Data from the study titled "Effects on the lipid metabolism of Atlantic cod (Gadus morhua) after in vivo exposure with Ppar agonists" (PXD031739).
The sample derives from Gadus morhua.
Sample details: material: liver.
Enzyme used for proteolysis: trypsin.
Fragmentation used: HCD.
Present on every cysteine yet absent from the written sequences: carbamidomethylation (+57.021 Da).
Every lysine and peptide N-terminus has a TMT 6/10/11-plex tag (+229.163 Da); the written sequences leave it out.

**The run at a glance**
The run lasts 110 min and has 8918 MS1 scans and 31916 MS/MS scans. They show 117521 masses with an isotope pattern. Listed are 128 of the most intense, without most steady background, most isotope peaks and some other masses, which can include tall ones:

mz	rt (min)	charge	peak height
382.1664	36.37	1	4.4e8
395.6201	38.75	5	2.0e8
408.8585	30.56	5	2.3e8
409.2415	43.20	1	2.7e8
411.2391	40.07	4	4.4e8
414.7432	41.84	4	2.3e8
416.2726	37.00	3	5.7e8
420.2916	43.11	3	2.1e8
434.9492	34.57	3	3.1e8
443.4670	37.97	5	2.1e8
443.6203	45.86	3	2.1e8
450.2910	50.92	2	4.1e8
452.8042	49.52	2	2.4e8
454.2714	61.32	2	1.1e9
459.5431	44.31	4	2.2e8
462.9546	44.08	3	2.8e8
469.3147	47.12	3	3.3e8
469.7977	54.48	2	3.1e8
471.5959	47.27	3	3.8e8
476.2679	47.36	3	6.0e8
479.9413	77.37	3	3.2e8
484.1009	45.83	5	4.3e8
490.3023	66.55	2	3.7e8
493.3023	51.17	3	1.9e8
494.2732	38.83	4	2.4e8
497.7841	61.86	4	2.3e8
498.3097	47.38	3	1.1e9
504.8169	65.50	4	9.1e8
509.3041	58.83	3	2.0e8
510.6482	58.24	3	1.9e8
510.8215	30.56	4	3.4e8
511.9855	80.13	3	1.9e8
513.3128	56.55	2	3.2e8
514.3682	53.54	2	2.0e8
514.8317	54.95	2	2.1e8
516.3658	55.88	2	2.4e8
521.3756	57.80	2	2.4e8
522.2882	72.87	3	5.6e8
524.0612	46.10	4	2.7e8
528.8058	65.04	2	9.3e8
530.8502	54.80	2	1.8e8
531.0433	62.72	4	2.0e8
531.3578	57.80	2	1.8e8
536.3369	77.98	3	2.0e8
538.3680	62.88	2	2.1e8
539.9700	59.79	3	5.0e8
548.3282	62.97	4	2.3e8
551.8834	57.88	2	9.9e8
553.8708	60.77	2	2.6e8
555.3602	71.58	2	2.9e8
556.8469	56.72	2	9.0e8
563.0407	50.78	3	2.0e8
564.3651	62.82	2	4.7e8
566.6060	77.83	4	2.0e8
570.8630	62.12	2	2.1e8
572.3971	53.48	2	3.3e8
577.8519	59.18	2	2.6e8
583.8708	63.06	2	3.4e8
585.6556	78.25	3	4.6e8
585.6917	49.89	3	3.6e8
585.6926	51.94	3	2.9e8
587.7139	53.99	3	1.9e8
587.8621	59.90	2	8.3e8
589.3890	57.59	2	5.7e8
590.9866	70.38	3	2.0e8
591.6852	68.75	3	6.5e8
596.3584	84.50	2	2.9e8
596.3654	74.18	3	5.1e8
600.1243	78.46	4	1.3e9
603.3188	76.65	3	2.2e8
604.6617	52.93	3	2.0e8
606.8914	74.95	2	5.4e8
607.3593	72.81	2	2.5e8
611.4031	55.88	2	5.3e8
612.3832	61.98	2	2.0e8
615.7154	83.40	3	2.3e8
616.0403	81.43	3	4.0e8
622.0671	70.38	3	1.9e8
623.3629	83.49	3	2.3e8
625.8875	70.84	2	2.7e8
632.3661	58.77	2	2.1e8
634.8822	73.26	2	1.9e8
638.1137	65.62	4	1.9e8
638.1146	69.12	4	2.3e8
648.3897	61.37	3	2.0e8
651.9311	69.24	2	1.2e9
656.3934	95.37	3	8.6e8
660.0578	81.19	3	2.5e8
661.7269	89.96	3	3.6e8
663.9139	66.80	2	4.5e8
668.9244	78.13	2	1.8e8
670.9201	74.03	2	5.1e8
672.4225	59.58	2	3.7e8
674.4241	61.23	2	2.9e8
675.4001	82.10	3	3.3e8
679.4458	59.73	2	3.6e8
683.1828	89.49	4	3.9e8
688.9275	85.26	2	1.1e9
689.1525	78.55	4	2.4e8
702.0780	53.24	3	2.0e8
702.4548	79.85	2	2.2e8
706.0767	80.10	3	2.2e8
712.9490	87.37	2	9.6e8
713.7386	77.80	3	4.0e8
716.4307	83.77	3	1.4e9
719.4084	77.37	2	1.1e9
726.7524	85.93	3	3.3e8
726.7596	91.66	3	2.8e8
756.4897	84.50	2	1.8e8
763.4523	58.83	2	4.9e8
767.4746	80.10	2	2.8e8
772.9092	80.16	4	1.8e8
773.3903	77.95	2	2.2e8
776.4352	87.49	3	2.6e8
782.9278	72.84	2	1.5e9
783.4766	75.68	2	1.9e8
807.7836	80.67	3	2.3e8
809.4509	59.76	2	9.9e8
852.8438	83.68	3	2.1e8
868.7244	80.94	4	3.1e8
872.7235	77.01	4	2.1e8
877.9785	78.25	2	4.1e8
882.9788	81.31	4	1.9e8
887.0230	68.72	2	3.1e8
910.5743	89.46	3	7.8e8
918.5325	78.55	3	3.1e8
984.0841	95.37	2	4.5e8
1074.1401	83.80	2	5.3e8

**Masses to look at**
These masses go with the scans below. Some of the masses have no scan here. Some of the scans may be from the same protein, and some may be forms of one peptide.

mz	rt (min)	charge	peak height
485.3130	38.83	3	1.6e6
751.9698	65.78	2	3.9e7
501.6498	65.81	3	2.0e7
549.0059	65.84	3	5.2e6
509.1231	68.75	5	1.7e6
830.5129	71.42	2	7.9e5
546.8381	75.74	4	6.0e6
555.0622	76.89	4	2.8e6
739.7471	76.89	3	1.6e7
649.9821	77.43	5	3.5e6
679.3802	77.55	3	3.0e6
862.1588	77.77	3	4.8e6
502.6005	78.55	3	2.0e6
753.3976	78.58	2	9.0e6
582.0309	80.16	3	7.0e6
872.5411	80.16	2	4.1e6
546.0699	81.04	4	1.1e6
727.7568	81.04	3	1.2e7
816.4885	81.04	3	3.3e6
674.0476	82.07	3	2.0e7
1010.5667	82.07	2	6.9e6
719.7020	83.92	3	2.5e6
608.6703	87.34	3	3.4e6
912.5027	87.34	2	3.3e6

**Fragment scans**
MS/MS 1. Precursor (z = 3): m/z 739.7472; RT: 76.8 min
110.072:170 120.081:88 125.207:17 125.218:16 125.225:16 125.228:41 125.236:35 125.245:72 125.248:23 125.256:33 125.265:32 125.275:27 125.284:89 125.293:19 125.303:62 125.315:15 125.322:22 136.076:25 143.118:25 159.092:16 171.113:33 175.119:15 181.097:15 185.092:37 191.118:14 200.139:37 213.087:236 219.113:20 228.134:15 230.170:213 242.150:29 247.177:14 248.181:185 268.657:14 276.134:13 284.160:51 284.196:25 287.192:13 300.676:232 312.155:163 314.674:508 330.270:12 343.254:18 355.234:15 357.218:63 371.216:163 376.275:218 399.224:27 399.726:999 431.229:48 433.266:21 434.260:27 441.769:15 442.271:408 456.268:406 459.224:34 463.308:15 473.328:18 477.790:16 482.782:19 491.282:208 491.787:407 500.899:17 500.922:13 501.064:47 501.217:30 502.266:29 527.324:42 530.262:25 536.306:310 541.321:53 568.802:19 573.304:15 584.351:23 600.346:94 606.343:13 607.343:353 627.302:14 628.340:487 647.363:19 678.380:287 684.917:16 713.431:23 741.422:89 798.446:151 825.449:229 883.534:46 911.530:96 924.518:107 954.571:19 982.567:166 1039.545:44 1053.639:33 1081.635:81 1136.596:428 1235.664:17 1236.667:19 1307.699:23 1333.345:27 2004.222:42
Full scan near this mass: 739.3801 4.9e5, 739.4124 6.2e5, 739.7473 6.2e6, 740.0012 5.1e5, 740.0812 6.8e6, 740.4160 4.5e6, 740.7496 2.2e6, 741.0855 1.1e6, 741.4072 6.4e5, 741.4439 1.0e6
Ions assigned:
m/z 110.072: imm. H
m/z 120.081: imm. F
m/z 143.118: int(IG-CO)
m/z 171.113: int(IG)
m/z 185.092: int(PD-CO)
m/z 191.118: int(FA-CO)
m/z 213.087: int(PD)
m/z 219.113: int(FA)
m/z 230.170: intact tag
m/z 242.150: int(GIA)
m/z 268.657: y2++
m/z 284.196: int(IGI)
m/z 287.192: b1
m/z 312.155: int(VPD)
m/z 314.674: b4++
m/z 355.234: int(IGIA)
m/z 371.216: b5++
m/z 376.275: y1
m/z 399.726: b6++
m/z 434.260: b2
m/z 456.268: b7++
m/z 459.224: int(PDVF)
m/z 482.782: b8-H2O++
m/z 491.282: b3
m/z 491.787: b8++
m/z 530.262: int(PDVFA)
m/z 536.306: y2
m/z 541.321: b9++
m/z 568.802: y8++
m/z 600.346: a4
m/z 607.343: y3
m/z 628.340: b4
m/z 647.363: b11++
m/z 678.380: y4
m/z 713.431: a5
m/z 741.422: b5
m/z 798.446: b6
m/z 825.449: y5
m/z 883.534: a7
m/z 911.530: b7
m/z 924.518: y6
m/z 954.571: a8
m/z 982.567: b8
m/z 1039.545: y7
m/z 1053.639: a9
m/z 1081.635: b9
m/z 1136.596: y8
m/z 1235.664: y9
m/z 1236.667: y9 isotope
ID: GFGHIGIAVPDVFAACK, almost certain
Source protein: Lactoylglutathione lyase (glo1, A0A8C4ZAC8)

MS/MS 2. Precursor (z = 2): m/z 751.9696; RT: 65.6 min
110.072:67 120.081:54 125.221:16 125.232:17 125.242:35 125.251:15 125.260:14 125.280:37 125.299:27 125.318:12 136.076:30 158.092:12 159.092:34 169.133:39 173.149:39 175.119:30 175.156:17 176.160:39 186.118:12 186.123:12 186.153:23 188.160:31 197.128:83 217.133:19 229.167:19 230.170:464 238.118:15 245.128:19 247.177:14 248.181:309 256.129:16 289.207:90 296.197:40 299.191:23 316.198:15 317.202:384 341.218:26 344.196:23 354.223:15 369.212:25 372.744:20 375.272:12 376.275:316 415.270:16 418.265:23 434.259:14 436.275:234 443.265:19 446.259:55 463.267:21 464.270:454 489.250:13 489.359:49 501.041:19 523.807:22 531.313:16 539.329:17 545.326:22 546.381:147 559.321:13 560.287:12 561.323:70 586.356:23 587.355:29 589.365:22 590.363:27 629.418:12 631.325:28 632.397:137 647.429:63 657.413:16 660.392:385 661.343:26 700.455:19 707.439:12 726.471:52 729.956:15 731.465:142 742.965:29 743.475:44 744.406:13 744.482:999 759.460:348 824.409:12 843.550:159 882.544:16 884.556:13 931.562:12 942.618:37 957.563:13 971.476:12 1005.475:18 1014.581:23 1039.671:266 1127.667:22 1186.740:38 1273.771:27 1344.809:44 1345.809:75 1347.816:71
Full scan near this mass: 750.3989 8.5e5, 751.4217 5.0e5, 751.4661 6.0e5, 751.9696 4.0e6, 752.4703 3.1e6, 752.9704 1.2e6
Ions assigned:
m/z 120.081: imm. F
m/z 169.133: int(PV-CO)
m/z 197.128: int(PV)
m/z 217.133: int(FP-CO)
m/z 230.170: intact tag
m/z 238.118: int(PTG-H2O)
m/z 245.128: int(FP)
m/z 256.129: int(PTG)
m/z 289.207: a1
m/z 296.197: int(PVV)
m/z 317.202: b1
m/z 344.196: int(FPV)
m/z 369.212: int(PTGI)
m/z 372.744: y5++
m/z 376.275: y1
m/z 436.275: a2
m/z 443.265: int(FPVV)
m/z 446.259: b2-H2O
m/z 464.270: b2
m/z 489.359: y2
m/z 546.381: y3
m/z 561.323: b3
m/z 629.418: y4-H2O
m/z 632.397: a4
m/z 647.429: y4
m/z 660.392: b4
m/z 726.471: y5-H2O
m/z 731.465: a5
m/z 742.965: precursor-H2O++
m/z 744.482: y5
m/z 759.460: b5
m/z 843.550: y6
m/z 942.618: y7
m/z 957.563: b7
m/z 1014.581: b8
m/z 1039.671: y8
m/z 1127.667: b9
m/z 1186.740: y9
ID: SFPVVPTGIK, almost certain
Source protein: Lumican (DCN, A0A8C5FMA7)

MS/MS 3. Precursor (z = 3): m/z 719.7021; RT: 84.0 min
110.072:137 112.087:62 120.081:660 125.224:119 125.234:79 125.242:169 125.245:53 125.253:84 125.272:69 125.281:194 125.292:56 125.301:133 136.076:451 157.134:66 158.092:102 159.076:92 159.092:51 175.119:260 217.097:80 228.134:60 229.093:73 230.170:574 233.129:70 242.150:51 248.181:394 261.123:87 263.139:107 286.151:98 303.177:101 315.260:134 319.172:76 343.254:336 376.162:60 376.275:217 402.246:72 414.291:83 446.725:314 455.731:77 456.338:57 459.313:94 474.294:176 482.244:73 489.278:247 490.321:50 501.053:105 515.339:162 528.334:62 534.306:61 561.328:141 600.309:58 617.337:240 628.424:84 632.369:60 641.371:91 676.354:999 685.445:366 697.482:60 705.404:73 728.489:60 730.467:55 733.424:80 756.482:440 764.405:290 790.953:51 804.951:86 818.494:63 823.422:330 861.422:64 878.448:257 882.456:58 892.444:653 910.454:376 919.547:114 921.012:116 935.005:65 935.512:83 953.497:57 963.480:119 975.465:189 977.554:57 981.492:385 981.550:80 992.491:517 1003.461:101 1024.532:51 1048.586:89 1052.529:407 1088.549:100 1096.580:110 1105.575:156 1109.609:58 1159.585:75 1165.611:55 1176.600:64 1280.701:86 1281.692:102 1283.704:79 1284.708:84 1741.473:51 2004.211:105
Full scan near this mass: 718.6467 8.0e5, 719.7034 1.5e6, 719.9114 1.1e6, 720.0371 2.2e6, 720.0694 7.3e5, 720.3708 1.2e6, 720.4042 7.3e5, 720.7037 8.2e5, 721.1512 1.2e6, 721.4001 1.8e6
Ions assigned:
m/z 112.087: imm. R-NH3
m/z 120.081: imm. F
m/z 158.092: y1-NH3
m/z 159.076: int(SA)
m/z 175.119: y1
m/z 228.134: int(LN)
m/z 229.093: int(NN)
m/z 230.170: intact tag
m/z 286.151: y2-NH3
m/z 303.177: y2
m/z 315.260: a1
m/z 343.254: b1
m/z 376.162: int(NNF)
m/z 402.246: y3
m/z 474.294: b2
m/z 489.278: y4
m/z 561.328: b3
m/z 600.309: y5-NH3
m/z 617.337: y5
m/z 676.354: b4
m/z 764.405: y6
m/z 823.422: b5
m/z 861.422: y7-NH3
m/z 878.448: y7
m/z 882.456: a6
m/z 892.444: b6-H2O
m/z 910.454: b6
m/z 953.497: a7
m/z 963.480: b7-H2O
m/z 975.465: y8-NH3
m/z 981.492: b7
m/z 992.491: y8
m/z 1024.532: a8
m/z 1052.529: b8
m/z 1088.549: y9-NH3
m/z 1105.575: y9
m/z 1159.585: y10-NH3
m/z 1165.611: b9
ID: LMSDFSAALNNFQSVQR, almost certain
Source protein: Syntaxin 12 (stx12, A0A8C5FUI4)

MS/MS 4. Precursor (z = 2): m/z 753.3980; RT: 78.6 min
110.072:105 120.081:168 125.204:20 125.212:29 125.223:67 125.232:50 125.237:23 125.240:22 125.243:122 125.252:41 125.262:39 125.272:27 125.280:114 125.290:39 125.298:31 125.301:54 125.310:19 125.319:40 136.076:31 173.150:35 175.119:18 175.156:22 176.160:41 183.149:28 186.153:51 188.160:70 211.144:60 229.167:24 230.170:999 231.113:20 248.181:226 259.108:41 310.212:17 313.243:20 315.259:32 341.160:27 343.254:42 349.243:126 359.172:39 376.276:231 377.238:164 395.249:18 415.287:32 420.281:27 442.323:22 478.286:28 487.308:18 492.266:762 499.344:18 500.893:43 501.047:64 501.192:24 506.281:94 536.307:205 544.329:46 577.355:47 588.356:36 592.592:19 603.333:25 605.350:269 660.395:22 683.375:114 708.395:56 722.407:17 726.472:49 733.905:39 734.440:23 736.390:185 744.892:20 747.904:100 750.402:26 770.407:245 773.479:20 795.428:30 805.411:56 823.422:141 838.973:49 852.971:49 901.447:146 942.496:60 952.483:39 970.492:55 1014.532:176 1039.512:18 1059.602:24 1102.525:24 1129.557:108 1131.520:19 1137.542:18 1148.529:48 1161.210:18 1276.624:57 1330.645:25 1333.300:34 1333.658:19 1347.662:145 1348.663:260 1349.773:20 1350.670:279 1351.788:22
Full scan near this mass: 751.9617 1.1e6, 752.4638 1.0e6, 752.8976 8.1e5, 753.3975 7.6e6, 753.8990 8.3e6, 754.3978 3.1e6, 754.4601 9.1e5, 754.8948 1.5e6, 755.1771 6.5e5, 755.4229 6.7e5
Ions assigned:
m/z 120.081: imm. F
m/z 230.170: intact tag
m/z 349.243: a1
m/z 376.276: y1
m/z 377.238: b1
m/z 492.266: b2
m/z 536.307: y2
m/z 577.355: a3
m/z 605.350: b3
m/z 683.375: y3
m/z 708.395: a4
m/z 736.390: b4
m/z 744.892: precursor-NH3++
m/z 770.407: y4
m/z 795.428: a5
m/z 805.411: b5-H2O
m/z 823.422: b5
m/z 901.447: y5
m/z 942.496: a6
m/z 952.483: b6-H2O
m/z 970.492: b6
m/z 1014.532: y6
m/z 1129.557: y7
ID: FDLMSFCK, almost certain
Source protein: Lumican (DCN, A0A8C5FMA7)

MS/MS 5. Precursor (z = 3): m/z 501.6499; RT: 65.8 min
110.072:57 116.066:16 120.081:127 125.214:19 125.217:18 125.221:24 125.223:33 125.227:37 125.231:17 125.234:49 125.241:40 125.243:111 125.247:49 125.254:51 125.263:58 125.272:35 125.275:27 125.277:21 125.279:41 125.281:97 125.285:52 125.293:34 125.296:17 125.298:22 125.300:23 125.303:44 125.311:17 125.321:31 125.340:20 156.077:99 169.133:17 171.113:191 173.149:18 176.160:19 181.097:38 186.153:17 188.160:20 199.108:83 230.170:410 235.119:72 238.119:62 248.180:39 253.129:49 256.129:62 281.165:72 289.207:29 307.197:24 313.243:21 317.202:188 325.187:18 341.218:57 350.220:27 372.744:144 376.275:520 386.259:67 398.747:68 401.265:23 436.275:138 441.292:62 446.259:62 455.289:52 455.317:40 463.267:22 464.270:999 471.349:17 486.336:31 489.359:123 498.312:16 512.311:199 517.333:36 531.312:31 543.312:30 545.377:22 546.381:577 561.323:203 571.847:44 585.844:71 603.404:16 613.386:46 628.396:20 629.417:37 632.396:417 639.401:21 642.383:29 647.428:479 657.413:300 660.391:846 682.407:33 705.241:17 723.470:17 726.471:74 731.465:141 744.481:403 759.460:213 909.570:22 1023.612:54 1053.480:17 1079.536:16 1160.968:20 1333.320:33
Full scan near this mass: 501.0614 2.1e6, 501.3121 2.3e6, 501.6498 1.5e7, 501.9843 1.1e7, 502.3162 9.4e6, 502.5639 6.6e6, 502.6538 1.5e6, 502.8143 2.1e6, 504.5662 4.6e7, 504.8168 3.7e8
Same neutral mass as scan 2, in a different charge state and at about the same time. The peaks in common include scan 2's b4, b5, y1, y2, y3, y4, y5 and y5++.
Ions assigned:
m/z 120.081: imm. F
m/z 171.113: int(GI)
m/z 181.097: int(PT-H2O)
m/z 199.108: int(PT)
m/z 230.170: intact tag
m/z 238.119: int(PTG-H2O)
m/z 256.129: int(PTG)
m/z 289.207: a1
m/z 317.202: b1
m/z 372.744: y5++
m/z 376.275: y1
m/z 436.275: a2
m/z 446.259: b2-H2O
m/z 464.270: b2
m/z 471.349: y2-H2O
m/z 489.359: y2
m/z 543.312: b3-H2O
m/z 546.381: y3
m/z 561.323: b3
m/z 629.417: y4-H2O
m/z 632.396: a4
m/z 642.383: b4-H2O
m/z 647.428: y4
m/z 660.391: b4
m/z 726.471: y5-H2O
m/z 731.465: a5
m/z 744.481: y5
m/z 759.460: b5
ID: SFPVVPTGIK, almost certain
Source protein: Lumican (DCN, A0A8C5FMA7)

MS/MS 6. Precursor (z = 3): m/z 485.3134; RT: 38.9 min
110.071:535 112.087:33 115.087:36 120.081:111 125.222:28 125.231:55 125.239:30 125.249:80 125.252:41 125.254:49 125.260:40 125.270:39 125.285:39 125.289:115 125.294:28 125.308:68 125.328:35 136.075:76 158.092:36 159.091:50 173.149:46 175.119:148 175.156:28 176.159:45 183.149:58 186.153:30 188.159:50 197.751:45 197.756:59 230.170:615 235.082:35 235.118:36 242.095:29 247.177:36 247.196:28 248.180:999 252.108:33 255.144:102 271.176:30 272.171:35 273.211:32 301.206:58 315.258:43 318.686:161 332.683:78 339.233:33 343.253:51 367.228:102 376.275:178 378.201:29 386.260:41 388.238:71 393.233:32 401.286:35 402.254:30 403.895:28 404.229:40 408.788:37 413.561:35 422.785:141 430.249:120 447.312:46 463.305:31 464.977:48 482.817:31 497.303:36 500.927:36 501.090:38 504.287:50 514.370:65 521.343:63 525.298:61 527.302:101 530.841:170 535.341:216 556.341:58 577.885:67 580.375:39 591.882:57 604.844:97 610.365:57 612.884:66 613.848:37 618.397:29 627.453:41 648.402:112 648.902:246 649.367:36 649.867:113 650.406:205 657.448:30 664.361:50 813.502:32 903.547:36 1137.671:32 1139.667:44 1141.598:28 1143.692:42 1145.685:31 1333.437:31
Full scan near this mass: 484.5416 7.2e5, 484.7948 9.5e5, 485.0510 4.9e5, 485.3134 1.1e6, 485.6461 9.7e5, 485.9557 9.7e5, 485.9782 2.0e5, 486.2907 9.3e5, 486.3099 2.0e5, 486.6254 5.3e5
Ions assigned:
m/z 112.087: imm. R-NH3
m/z 158.092: y1-NH3
m/z 175.119: y1
m/z 230.170: intact tag
m/z 255.144: y2-NH3
m/z 272.171: y2
m/z 315.258: a1
m/z 343.253: b1
m/z 422.785: b4++
m/z 535.341: b6++
m/z 556.341: y8++
m/z 591.882: b7++
m/z 610.365: y5
ID: LGSKPQLPR, more likely than not
Source protein: TIR domain-containing protein (tlr3, A0A8C5BE82), if the peptide is right

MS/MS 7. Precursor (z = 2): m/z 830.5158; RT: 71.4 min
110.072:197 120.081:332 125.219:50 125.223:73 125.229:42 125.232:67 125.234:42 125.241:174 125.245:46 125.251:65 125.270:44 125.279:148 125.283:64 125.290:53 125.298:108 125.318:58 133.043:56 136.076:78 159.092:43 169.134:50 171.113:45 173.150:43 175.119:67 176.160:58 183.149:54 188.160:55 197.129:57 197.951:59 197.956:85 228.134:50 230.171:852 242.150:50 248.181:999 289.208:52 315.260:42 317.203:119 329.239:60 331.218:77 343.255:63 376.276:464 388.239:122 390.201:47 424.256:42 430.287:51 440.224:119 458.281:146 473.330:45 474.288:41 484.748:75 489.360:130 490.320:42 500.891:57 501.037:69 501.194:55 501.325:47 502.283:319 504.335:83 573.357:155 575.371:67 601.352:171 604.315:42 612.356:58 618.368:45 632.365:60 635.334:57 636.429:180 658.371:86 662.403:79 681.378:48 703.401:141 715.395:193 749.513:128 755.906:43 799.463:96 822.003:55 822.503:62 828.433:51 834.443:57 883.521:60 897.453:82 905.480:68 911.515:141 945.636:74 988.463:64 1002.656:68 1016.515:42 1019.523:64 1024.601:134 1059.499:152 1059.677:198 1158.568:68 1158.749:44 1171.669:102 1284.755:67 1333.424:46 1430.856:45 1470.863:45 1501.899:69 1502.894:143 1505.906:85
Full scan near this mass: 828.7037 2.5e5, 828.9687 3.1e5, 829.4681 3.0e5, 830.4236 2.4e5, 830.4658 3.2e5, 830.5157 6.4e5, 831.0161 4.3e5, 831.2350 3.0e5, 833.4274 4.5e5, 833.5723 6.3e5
Ions assigned:
m/z 120.081: imm. F
m/z 230.171: intact tag
m/z 289.208: a1
m/z 317.203: b1
m/z 376.276: y1
m/z 388.239: b2
m/z 474.288: a3
m/z 489.360: y2
m/z 502.283: b3
m/z 573.357: a4
m/z 601.352: b4
m/z 636.429: y3
m/z 658.371: b5
m/z 715.395: b6
m/z 749.513: y4
m/z 822.003: precursor-NH3++
m/z 822.503: precursor-NH3++ isotope
m/z 883.521: a8
m/z 911.515: b8
m/z 945.636: y6
m/z 1002.656: y7
m/z 1024.601: b9
m/z 1059.677: y8
m/z 1158.749: y9
m/z 1171.669: b10
m/z 1284.755: b11
ID: SANVGGPVLFLK, almost certain
Source protein: TIR domain-containing protein (tlr3, A0A8C5BE82)

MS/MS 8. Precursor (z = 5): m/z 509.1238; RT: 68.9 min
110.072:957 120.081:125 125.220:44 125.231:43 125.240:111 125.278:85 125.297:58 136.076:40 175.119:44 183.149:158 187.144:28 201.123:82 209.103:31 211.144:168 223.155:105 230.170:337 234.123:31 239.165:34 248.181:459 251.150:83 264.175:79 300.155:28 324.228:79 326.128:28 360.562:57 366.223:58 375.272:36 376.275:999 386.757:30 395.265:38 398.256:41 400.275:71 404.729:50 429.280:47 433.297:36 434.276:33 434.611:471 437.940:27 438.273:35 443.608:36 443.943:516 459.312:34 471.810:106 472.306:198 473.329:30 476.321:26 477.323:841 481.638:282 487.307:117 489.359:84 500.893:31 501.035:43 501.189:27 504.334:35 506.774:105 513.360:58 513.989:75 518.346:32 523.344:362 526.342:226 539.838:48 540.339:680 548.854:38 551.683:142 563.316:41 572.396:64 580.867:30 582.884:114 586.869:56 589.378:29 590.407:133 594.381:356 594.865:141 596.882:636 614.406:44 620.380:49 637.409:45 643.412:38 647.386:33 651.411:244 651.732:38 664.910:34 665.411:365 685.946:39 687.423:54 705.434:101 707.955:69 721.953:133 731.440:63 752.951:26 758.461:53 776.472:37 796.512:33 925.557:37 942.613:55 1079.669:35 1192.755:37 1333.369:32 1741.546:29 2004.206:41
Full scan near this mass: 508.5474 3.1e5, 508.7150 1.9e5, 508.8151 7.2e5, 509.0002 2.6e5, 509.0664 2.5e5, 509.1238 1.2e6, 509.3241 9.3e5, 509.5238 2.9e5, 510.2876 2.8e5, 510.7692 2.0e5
Ions assigned:
m/z 110.072: imm. H
m/z 183.149: int(IP-CO)
m/z 211.144: int(IP)
m/z 223.155: int(HL-CO)
m/z 230.170: intact tag
m/z 239.165: y2++
m/z 251.150: int(HL)
m/z 300.155: int(LAD)
m/z 324.228: int(IPL)
m/z 360.562: b7+++
m/z 376.275: y1
m/z 386.757: b4++
m/z 395.265: int(PLLA)
m/z 398.256: b8+++
m/z 443.943: b9+++
m/z 459.312: y2-H2O
m/z 471.810: b6++
m/z 477.323: y2
m/z 481.638: b10+++
m/z 513.989: b11+++
m/z 540.339: b7++
m/z 551.683: b12+++
m/z 572.396: y3-H2O
m/z 589.378: b13+++
m/z 590.407: y3
m/z 596.882: b8++
m/z 665.411: b9++
m/z 687.423: y4-H2O
m/z 705.434: y4
m/z 721.953: b10++
m/z 758.461: y5-H2O
m/z 776.472: y5
m/z 942.613: b6
m/z 1079.669: b7
m/z 1192.755: b8
ID: KAGGLGHLHIPLLADLTK, almost certain
Source protein: Thioredoxin-dependent peroxide reductase, mitochondrial (A0A8C4Z7F2)

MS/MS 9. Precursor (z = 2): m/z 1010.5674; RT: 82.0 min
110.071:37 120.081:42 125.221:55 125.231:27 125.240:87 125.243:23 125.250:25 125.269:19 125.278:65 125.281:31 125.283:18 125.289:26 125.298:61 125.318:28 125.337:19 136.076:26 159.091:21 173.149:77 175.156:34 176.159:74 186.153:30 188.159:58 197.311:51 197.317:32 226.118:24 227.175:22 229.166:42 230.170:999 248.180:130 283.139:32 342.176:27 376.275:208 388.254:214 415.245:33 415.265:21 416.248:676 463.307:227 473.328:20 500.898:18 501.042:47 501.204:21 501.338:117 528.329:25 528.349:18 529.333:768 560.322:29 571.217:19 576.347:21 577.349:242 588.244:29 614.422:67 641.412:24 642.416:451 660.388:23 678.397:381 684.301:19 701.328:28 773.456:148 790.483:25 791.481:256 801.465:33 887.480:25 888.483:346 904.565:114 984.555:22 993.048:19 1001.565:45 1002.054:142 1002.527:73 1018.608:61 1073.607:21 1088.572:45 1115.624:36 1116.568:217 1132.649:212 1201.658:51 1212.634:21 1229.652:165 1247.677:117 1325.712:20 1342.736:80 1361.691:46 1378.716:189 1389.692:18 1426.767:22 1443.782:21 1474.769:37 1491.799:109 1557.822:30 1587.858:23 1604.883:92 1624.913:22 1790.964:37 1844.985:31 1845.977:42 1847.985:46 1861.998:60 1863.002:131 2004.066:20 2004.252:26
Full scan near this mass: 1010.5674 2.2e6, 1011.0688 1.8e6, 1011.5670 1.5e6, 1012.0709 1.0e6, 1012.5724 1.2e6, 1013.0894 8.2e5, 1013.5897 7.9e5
Ions assigned:
m/z 159.091: imm. W
m/z 227.175: int(LI)
m/z 230.170: intact tag
m/z 342.176: int(NNL)
m/z 376.275: y1
m/z 388.254: a1
m/z 416.248: b1
m/z 463.307: y2
m/z 501.338: a2
m/z 529.333: b2
m/z 560.322: y3-NH3
m/z 577.349: y3
m/z 614.422: a3
m/z 642.416: b3
m/z 660.388: y4-H2O
m/z 678.397: y4
m/z 773.456: b4
m/z 791.481: y5
m/z 888.483: b5
m/z 904.565: y6
m/z 1001.565: precursor-H2O++
m/z 1002.054: precursor-NH3++
m/z 1002.527: b6
m/z 1018.608: y7
m/z 1088.572: a7
m/z 1115.624: y8-NH3
m/z 1116.568: b7
m/z 1132.649: y8
m/z 1201.658: a8
m/z 1212.634: b8-NH3
m/z 1229.652: b8
m/z 1247.677: y9
m/z 1325.712: b9-NH3
m/z 1342.736: b9
m/z 1361.691: y10-NH3
m/z 1378.716: y10
m/z 1426.767: b10-NH3
m/z 1443.782: b10
m/z 1474.769: y11-NH3
m/z 1491.799: y11
m/z 1557.822: b11
m/z 1587.858: y12-NH3
m/z 1604.883: y12
ID: WLIMDNNLLTNSK, almost certain
Source protein: Lumican (DCN, A0A8C5FMA7)

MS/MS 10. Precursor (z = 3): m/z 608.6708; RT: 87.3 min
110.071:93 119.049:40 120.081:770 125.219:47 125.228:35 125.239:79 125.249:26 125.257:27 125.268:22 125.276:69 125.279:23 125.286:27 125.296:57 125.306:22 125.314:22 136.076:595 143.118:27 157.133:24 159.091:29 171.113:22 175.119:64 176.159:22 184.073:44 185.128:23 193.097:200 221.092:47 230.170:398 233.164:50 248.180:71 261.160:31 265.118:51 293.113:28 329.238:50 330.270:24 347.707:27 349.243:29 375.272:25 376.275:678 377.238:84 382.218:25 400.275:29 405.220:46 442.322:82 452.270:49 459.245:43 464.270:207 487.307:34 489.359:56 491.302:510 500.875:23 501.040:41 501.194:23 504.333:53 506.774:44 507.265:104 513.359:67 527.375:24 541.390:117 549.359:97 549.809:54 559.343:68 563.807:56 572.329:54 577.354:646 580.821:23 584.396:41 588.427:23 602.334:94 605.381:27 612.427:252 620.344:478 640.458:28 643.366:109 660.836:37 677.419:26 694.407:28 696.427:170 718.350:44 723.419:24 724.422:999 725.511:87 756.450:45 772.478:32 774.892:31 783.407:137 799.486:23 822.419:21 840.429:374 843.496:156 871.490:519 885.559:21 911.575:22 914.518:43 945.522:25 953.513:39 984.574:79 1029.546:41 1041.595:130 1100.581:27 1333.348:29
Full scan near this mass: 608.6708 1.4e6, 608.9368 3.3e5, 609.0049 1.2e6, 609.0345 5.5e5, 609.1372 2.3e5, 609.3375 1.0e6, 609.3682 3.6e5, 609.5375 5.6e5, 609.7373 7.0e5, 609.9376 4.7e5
Ions assigned:
m/z 120.081: imm. F
m/z 136.076: imm. Y
m/z 143.118: int(LG-CO)
m/z 171.113: int(LG)
m/z 193.097: int(GY-CO)
m/z 221.092: int(GY)
m/z 230.170: intact tag
m/z 233.164: int(LF-CO)
m/z 261.160: int(LF)
m/z 265.118: int(YE-CO)
m/z 293.113: int(YE)
m/z 349.243: a1
m/z 376.275: y1
m/z 377.238: b1
m/z 464.270: b2
m/z 491.302: y2
m/z 549.359: a3
m/z 559.343: b3-H2O
m/z 577.354: b3
m/z 602.334: y3-H2O
m/z 620.344: y3
m/z 696.427: a4
m/z 724.422: b4
m/z 783.407: y4
m/z 822.419: y5-H2O
m/z 840.429: y5
m/z 843.496: a5
m/z 871.490: b5
m/z 953.513: y6
m/z 984.574: b6
m/z 1041.595: b7
m/z 1100.581: y7
ID: FSLFFLGYEDK, almost certain
Source protein: Lactoylglutathione lyase (glo1, A0A8C4ZAC8)

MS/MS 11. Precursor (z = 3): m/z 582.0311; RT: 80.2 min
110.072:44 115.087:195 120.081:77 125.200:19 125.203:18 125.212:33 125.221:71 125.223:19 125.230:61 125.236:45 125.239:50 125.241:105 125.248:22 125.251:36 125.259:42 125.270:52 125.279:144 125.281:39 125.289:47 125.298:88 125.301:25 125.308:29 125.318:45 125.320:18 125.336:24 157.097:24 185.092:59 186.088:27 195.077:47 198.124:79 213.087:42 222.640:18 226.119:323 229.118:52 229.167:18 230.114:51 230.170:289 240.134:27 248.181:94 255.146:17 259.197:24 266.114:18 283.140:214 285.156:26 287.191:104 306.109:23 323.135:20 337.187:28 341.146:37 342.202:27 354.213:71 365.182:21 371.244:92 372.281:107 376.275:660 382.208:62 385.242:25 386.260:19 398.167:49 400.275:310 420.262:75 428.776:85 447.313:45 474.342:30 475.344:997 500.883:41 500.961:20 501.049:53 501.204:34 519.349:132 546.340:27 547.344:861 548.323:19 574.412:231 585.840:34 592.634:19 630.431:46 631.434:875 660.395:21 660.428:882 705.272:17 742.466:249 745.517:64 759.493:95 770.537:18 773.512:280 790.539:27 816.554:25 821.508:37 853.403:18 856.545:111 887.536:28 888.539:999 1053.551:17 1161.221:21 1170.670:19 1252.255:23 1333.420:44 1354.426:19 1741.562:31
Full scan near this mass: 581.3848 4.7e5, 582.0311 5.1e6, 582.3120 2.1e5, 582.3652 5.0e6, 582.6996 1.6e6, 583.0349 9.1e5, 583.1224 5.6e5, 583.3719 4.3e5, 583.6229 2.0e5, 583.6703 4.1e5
Ions assigned:
m/z 120.081: imm. F
m/z 157.097: int(GV)
m/z 185.092: int(DP-CO)
m/z 186.088: int(QG)
m/z 198.124: int(PQ-CO)
m/z 213.087: int(DP)
m/z 226.119: int(PQ)
m/z 229.118: int(ID)
m/z 230.170: intact tag
m/z 259.197: a1
m/z 283.140: int(PQG)
m/z 285.156: int(QGV)
m/z 287.191: b1
m/z 341.146: int(DPQ)
m/z 342.202: int(LID)
m/z 372.281: a2
m/z 376.275: y1
m/z 382.208: int(PQGV)
m/z 398.167: int(DPQG)
m/z 400.275: b2
m/z 420.262: y6-NH3++
m/z 428.776: y6++
m/z 475.344: y2
m/z 519.349: a3
m/z 547.344: b3
m/z 574.412: y3
m/z 631.434: y4
m/z 660.428: b4
m/z 742.466: y5-NH3
m/z 745.517: a5
m/z 759.493: y5
m/z 773.512: b5
m/z 856.545: y6
m/z 888.539: b6
m/z 1170.670: b9
ID: GLFLIDPQGVVK, almost certain
Source protein: Thioredoxin-dependent peroxide reductase, mitochondrial (A0A8C4Z7F2)

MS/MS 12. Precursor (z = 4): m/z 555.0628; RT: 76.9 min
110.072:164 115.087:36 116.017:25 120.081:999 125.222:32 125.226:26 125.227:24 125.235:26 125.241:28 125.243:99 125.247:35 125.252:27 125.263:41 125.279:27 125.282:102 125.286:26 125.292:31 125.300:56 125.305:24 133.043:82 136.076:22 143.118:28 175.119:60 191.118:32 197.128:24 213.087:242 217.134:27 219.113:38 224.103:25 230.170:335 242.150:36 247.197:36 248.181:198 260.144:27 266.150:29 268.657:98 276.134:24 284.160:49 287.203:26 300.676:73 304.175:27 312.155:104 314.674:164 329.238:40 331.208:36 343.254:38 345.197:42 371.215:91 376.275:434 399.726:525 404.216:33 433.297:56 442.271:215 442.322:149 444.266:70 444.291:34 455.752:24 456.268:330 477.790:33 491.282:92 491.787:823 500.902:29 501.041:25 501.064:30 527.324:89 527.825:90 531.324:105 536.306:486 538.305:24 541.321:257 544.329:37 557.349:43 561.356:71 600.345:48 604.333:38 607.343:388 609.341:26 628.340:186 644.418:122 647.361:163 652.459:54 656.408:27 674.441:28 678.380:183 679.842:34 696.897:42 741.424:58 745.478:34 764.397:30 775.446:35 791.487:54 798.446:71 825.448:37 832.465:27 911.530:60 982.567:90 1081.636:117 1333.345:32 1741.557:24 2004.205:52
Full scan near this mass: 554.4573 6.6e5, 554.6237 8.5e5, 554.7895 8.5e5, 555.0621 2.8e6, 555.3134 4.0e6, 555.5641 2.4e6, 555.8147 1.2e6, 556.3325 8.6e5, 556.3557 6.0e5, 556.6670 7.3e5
The same neutral mass as scan 1, in a different charge state and at about the same time. Recurring here: that scan's b9++, b11++, y1, y2, y2++, y3, y4 and y5.
Ions assigned:
m/z 110.072: imm. H
m/z 120.081: imm. F
m/z 133.043: imm. C(cam)
m/z 191.118: int(FA-CO)
m/z 197.128: int(VP)
m/z 213.087: int(PD)
m/z 219.113: int(FA)
m/z 230.170: intact tag
m/z 242.150: int(GIA)
m/z 260.144: y2-NH3++
m/z 268.657: y2++
m/z 304.175: y3++
m/z 312.155: int(VPD)
m/z 314.674: b4++
m/z 371.215: b5++
m/z 376.275: y1
m/z 399.726: b6++
m/z 456.268: b7++
m/z 491.282: b3
m/z 491.787: b8++
m/z 536.306: y2
m/z 541.321: b9++
m/z 600.345: a4
m/z 607.343: y3
m/z 628.340: b4
m/z 647.361: b11++
m/z 678.380: y4
m/z 696.897: b12++
m/z 741.424: b5
m/z 798.446: b6
m/z 825.448: y5
m/z 832.465: b15-H2O++
m/z 911.530: b7
m/z 982.567: b8
m/z 1081.636: b9
ID: GFGHIGIAVPDVFAACK, almost certain
Source protein: Lactoylglutathione lyase (glo1, A0A8C4ZAC8)

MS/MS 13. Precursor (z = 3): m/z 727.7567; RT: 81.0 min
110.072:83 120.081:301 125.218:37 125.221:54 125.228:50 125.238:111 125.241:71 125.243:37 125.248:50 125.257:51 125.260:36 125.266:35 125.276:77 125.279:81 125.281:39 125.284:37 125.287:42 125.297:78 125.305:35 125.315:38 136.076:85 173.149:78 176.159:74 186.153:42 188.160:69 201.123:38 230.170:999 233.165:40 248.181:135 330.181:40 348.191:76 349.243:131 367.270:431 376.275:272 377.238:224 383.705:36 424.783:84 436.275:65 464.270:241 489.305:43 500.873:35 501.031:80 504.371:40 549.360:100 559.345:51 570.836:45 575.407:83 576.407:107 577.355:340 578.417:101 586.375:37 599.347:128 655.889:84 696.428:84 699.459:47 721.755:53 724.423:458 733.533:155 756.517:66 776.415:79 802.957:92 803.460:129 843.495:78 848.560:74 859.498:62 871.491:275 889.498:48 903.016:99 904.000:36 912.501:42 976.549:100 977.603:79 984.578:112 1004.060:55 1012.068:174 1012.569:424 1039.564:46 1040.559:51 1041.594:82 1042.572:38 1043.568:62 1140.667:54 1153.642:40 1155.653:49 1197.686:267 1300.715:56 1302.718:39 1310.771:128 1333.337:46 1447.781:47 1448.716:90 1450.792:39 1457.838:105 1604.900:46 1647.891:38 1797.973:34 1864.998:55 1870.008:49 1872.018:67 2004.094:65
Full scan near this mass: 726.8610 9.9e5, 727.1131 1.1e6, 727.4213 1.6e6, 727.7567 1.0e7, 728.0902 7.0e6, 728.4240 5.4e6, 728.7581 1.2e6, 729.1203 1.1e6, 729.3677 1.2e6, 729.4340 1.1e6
Against scan 10, the neutral mass is about 357.26 Da heavier. Shared peaks include scan 10's b1, b2, b3, b4, b5, b6, b7 and y1. Moved by the same mass: scan 10's y2 to 848.560 (y3 here), y3 to 977.603 (y4 here), y4 to 1140.667 (y5 here), y5 to 1197.686 (y6 here), y6 to 1310.771 (y7 here).
Ions assigned:
m/z 120.081: imm. F
m/z 136.076: imm. Y
m/z 201.123: int(SL)
m/z 230.170: intact tag
m/z 330.181: int(SLF-H2O)
m/z 348.191: int(SLF)
m/z 349.243: a1
m/z 367.270: y2++
m/z 376.275: y1
m/z 377.238: b1
m/z 424.783: y3++
m/z 436.275: a2
m/z 464.270: b2
m/z 489.305: y4++
m/z 549.360: a3
m/z 559.345: b3-H2O
m/z 570.836: y5++
m/z 577.355: b3
m/z 599.347: y6++
m/z 655.889: y7++
m/z 696.428: a4
m/z 721.755: precursor-H2O+++
m/z 724.423: b4
m/z 733.533: y2
m/z 802.957: y9++
m/z 803.460: y9++ isotope
m/z 843.495: a5
m/z 848.560: y3
m/z 859.498: y10++
m/z 871.491: b5
m/z 903.016: y11++
m/z 977.603: y4
m/z 984.578: b6
m/z 1041.594: b7
m/z 1140.667: y5
m/z 1197.686: y6
m/z 1310.771: y7
m/z 1448.716: b10
m/z 1457.838: y8
m/z 1604.900: y9
ID: FSLFFLGYEDKK, almost certain
Source protein: Lactoylglutathione lyase (glo1, A0A8C4ZAC8)

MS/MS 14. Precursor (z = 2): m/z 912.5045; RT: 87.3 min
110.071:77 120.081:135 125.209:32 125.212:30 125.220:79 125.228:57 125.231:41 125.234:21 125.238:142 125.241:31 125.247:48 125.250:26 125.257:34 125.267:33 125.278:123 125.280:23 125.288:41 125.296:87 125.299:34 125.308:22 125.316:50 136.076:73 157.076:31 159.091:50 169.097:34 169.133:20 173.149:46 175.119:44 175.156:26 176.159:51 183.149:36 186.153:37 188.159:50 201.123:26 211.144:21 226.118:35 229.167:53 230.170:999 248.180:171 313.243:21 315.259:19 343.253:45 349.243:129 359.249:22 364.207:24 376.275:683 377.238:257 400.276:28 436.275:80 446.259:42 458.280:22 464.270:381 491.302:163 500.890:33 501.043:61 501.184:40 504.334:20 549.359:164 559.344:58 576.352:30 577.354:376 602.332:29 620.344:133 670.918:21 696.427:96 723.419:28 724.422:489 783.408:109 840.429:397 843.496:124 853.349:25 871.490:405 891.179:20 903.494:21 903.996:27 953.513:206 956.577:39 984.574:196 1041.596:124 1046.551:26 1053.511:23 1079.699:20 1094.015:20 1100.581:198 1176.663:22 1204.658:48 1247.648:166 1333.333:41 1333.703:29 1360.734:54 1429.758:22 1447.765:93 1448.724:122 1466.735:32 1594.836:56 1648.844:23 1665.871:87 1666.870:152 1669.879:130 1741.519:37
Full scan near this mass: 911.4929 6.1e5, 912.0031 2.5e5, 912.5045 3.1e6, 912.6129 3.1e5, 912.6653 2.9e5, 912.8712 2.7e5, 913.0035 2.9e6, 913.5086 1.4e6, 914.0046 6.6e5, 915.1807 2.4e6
The same neutral mass as scan 10, in a different charge state and at about the same time. Recurring here: scan 10's b7, y1, y2, y3, y4, y5, y6 and y7.
Ions assigned:
m/z 120.081: imm. F
m/z 136.076: imm. Y
m/z 201.123: int(SL)
m/z 230.170: intact tag
m/z 349.243: a1
m/z 359.249: y1-NH3
m/z 376.275: y1
m/z 377.238: b1
m/z 436.275: a2
m/z 446.259: b2-H2O
m/z 464.270: b2
m/z 491.302: y2
m/z 549.359: a3
m/z 559.344: b3-H2O
m/z 577.354: b3
m/z 602.332: y3-H2O
m/z 620.344: y3
m/z 696.427: a4
m/z 724.422: b4
m/z 783.408: y4
m/z 840.429: y5
m/z 843.496: a5
m/z 871.490: b5
m/z 903.494: precursor-H2O++
m/z 903.996: precursor-NH3++
m/z 953.513: y6
m/z 956.577: a6
m/z 984.574: b6
m/z 1041.596: b7
m/z 1100.581: y7
m/z 1176.663: a8
m/z 1204.658: b8
m/z 1247.648: y8
m/z 1333.703: b9
m/z 1360.734: y9
m/z 1429.758: y10-H2O
m/z 1447.765: y10
m/z 1448.724: b10
ID: FSLFFLGYEDK, almost certain
Source protein: Lactoylglutathione lyase (glo1, A0A8C4ZAC8)

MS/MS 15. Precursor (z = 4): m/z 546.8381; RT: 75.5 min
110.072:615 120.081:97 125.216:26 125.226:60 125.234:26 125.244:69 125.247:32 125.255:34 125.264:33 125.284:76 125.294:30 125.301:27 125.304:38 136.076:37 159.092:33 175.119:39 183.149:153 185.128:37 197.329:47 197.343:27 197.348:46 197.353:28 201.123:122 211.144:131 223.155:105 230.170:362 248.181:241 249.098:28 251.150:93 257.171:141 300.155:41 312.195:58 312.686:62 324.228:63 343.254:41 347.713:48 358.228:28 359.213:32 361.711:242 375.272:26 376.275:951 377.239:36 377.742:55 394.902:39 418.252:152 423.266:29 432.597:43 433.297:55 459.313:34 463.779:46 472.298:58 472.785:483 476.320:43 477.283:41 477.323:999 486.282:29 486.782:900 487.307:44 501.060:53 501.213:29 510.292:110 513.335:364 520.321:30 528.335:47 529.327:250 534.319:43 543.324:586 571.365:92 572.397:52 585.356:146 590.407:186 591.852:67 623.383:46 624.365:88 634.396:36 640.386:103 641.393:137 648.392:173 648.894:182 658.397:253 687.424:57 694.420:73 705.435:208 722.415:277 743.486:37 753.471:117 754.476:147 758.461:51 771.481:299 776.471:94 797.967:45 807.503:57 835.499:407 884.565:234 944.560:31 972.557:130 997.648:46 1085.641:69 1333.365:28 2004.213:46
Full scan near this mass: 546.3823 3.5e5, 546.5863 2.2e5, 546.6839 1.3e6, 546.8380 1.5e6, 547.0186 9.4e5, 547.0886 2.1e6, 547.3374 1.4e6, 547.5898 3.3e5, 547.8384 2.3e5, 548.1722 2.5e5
Relative to scan 8, the neutral mass is about 357.26 Da lighter. Recurring here: scan 8's y1, y2, y3, y4 and y5. Moved by the same mass, divided by the ion's charge: scan 8's b6 to 585.356 (b5 here), b7 to 722.415 (b6 here), b7++ to 361.711 (b6++ here), b8 to 835.499 (b7 here), b8++ to 418.252 (b7++ here).
Ions assigned:
m/z 110.072: imm. H
m/z 183.149: int(IP-CO)
m/z 185.128: int(LA)
m/z 211.144: int(IP)
m/z 223.155: int(HL-CO)
m/z 230.170: intact tag
m/z 251.150: int(HL)
m/z 300.155: int(LAD)
m/z 324.228: int(IPL)
m/z 358.228: b2
m/z 361.711: b6++
m/z 376.275: y1
m/z 394.902: b10+++
m/z 418.252: b7++
m/z 432.597: b11+++
m/z 459.313: y2-H2O
m/z 477.323: y2
m/z 486.782: b8++
m/z 510.292: int(PLLAD)
m/z 528.335: b4
m/z 534.319: b9-H2O++
m/z 543.324: b9++
m/z 572.397: y3-H2O
m/z 585.356: b5
m/z 590.407: y3
m/z 591.852: b10++
m/z 648.392: b11++
m/z 648.894: b11++ isotope
m/z 687.424: y4-H2O
m/z 694.420: a6
m/z 705.435: y4
m/z 722.415: b6
m/z 758.461: y5-H2O
m/z 776.471: y5
m/z 797.967: b14++
m/z 807.503: a7
m/z 835.499: b7
m/z 944.560: a8
m/z 972.557: b8
m/z 1085.641: b9
ID: AGGLGHLHIPLLADLTK, almost certain
Source protein: Thioredoxin-dependent peroxide reductase, mitochondrial (A0A8C4Z7F2)

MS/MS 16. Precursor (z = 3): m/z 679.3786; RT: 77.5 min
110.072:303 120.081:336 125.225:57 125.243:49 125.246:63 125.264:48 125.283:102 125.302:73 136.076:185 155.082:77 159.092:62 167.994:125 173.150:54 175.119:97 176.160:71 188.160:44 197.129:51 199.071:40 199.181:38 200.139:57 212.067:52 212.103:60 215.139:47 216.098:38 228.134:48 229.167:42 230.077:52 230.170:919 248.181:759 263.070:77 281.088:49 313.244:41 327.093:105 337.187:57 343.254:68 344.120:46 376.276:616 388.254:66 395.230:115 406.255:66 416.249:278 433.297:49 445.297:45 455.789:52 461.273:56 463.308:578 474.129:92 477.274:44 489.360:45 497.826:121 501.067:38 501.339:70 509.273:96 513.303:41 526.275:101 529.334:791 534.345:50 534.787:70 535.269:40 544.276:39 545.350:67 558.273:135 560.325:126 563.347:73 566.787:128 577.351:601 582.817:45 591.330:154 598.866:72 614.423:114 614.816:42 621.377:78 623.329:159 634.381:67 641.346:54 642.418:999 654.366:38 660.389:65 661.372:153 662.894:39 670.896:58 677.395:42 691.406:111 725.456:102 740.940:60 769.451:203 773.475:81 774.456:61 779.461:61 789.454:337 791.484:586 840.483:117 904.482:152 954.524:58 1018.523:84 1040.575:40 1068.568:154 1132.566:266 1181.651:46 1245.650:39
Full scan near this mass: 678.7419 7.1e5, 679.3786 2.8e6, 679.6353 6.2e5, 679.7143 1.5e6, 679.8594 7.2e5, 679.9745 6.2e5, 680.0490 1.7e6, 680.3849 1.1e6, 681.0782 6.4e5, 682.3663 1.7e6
Relative to scan 9, the neutral mass is about 15.99 Da heavier. Recurring here: that scan's b1, b2, b3, y1, y2, y3 and y5. Moved by the same mass: that scan's b4 to 789.454, b5 to 904.482, b6 to 1018.523, b7 to 1132.566, b8 to 1245.650.
Ions assigned:
m/z 159.092: imm. W
m/z 197.129: int(LT-H2O)
m/z 200.139: int(NL-CO)
m/z 215.139: int(LT)
m/z 216.098: int(TN)
m/z 228.134: int(NL)
m/z 230.077: int(DN)
m/z 230.170: intact tag
m/z 263.070: int(M[Oxidation]D)
m/z 344.120: int(DNN)
m/z 376.276: y1
m/z 388.254: a1
m/z 416.249: b1
m/z 445.297: y2-H2O
m/z 463.308: y2
m/z 501.339: a2
m/z 529.334: b2
m/z 560.325: y3-NH3
m/z 577.351: y3
m/z 614.423: a3
m/z 642.418: b3
m/z 660.389: y4-H2O
m/z 661.372: y4-NH3
m/z 725.456: b4-CH4SO
m/z 773.475: y5-H2O
m/z 774.456: y5-NH3
m/z 789.454: b4
m/z 791.484: y5
m/z 840.483: b5-CH4SO
m/z 904.482: b5
m/z 954.524: b6-CH4SO
m/z 1018.523: b6
m/z 1068.568: b7-CH4SO
m/z 1132.566: b7
m/z 1181.651: b8-CH4SO
m/z 1245.650: b8
ID: WLIM[Oxidation]DNNLLTNSK, almost certain
Source protein: Lumican (DCN, A0A8C5FMA7)

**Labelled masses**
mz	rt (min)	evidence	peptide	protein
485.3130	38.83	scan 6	LGSKPQLPR (uncertain)	tlr3, if the peptide is right
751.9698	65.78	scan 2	SFPVVPTGIK	DCN
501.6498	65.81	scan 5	SFPVVPTGIK	DCN
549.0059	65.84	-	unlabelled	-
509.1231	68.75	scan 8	KAGGLGHLHIPLLADLTK	Thioredoxin-dependent peroxide reductase, mitochondrial (A0A8C4Z7F2)
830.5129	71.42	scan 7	SANVGGPVLFLK	tlr3
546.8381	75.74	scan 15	AGGLGHLHIPLLADLTK	Thioredoxin-dependent peroxide reductase, mitochondrial (A0A8C4Z7F2)
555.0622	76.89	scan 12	GFGHIGIAVPDVFAACK	glo1
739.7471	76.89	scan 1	GFGHIGIAVPDVFAACK	glo1
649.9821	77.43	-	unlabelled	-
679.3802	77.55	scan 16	WLIM[Oxidation]DNNLLTNSK	DCN
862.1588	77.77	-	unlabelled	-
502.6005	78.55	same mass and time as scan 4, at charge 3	FDLMSFCK	DCN
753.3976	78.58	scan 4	FDLMSFCK	DCN
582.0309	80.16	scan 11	GLFLIDPQGVVK	Thioredoxin-dependent peroxide reductase, mitochondrial (A0A8C4Z7F2)
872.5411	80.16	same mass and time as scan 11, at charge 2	GLFLIDPQGVVK	Thioredoxin-dependent peroxide reductase, mitochondrial (A0A8C4Z7F2)
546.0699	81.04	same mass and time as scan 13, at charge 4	FSLFFLGYEDKK	glo1
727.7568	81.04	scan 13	FSLFFLGYEDKK	glo1
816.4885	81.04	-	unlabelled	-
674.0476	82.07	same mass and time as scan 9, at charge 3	WLIMDNNLLTNSK	DCN
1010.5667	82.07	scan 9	WLIMDNNLLTNSK	DCN
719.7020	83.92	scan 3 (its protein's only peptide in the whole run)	LMSDFSAALNNFQSVQR	stx12 (rests on one peptide)
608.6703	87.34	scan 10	FSLFFLGYEDK	glo1
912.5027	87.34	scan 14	FSLFFLGYEDK	glo1

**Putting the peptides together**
- Scans 1, 10, 12, 13 and 14: 3 peptides of Lactoylglutathione lyase (glo1, A0A8C4ZAC8). These scans cover residues 63-74 and 119-135 of its 180 residues.
- Scans 2, 4, 5, 9 and 16: 3 peptides of Lumican (DCN, A0A8C5FMA7). These scans cover residues 62-71, 97-109 and 294-301 of its 346 residues.
- Scans 8, 11 and 15: 3 peptides of Thioredoxin-dependent peroxide reductase, mitochondrial (A0A8C4Z7F2). These scans cover residues 129-146 and 165-176 of its 253 residues.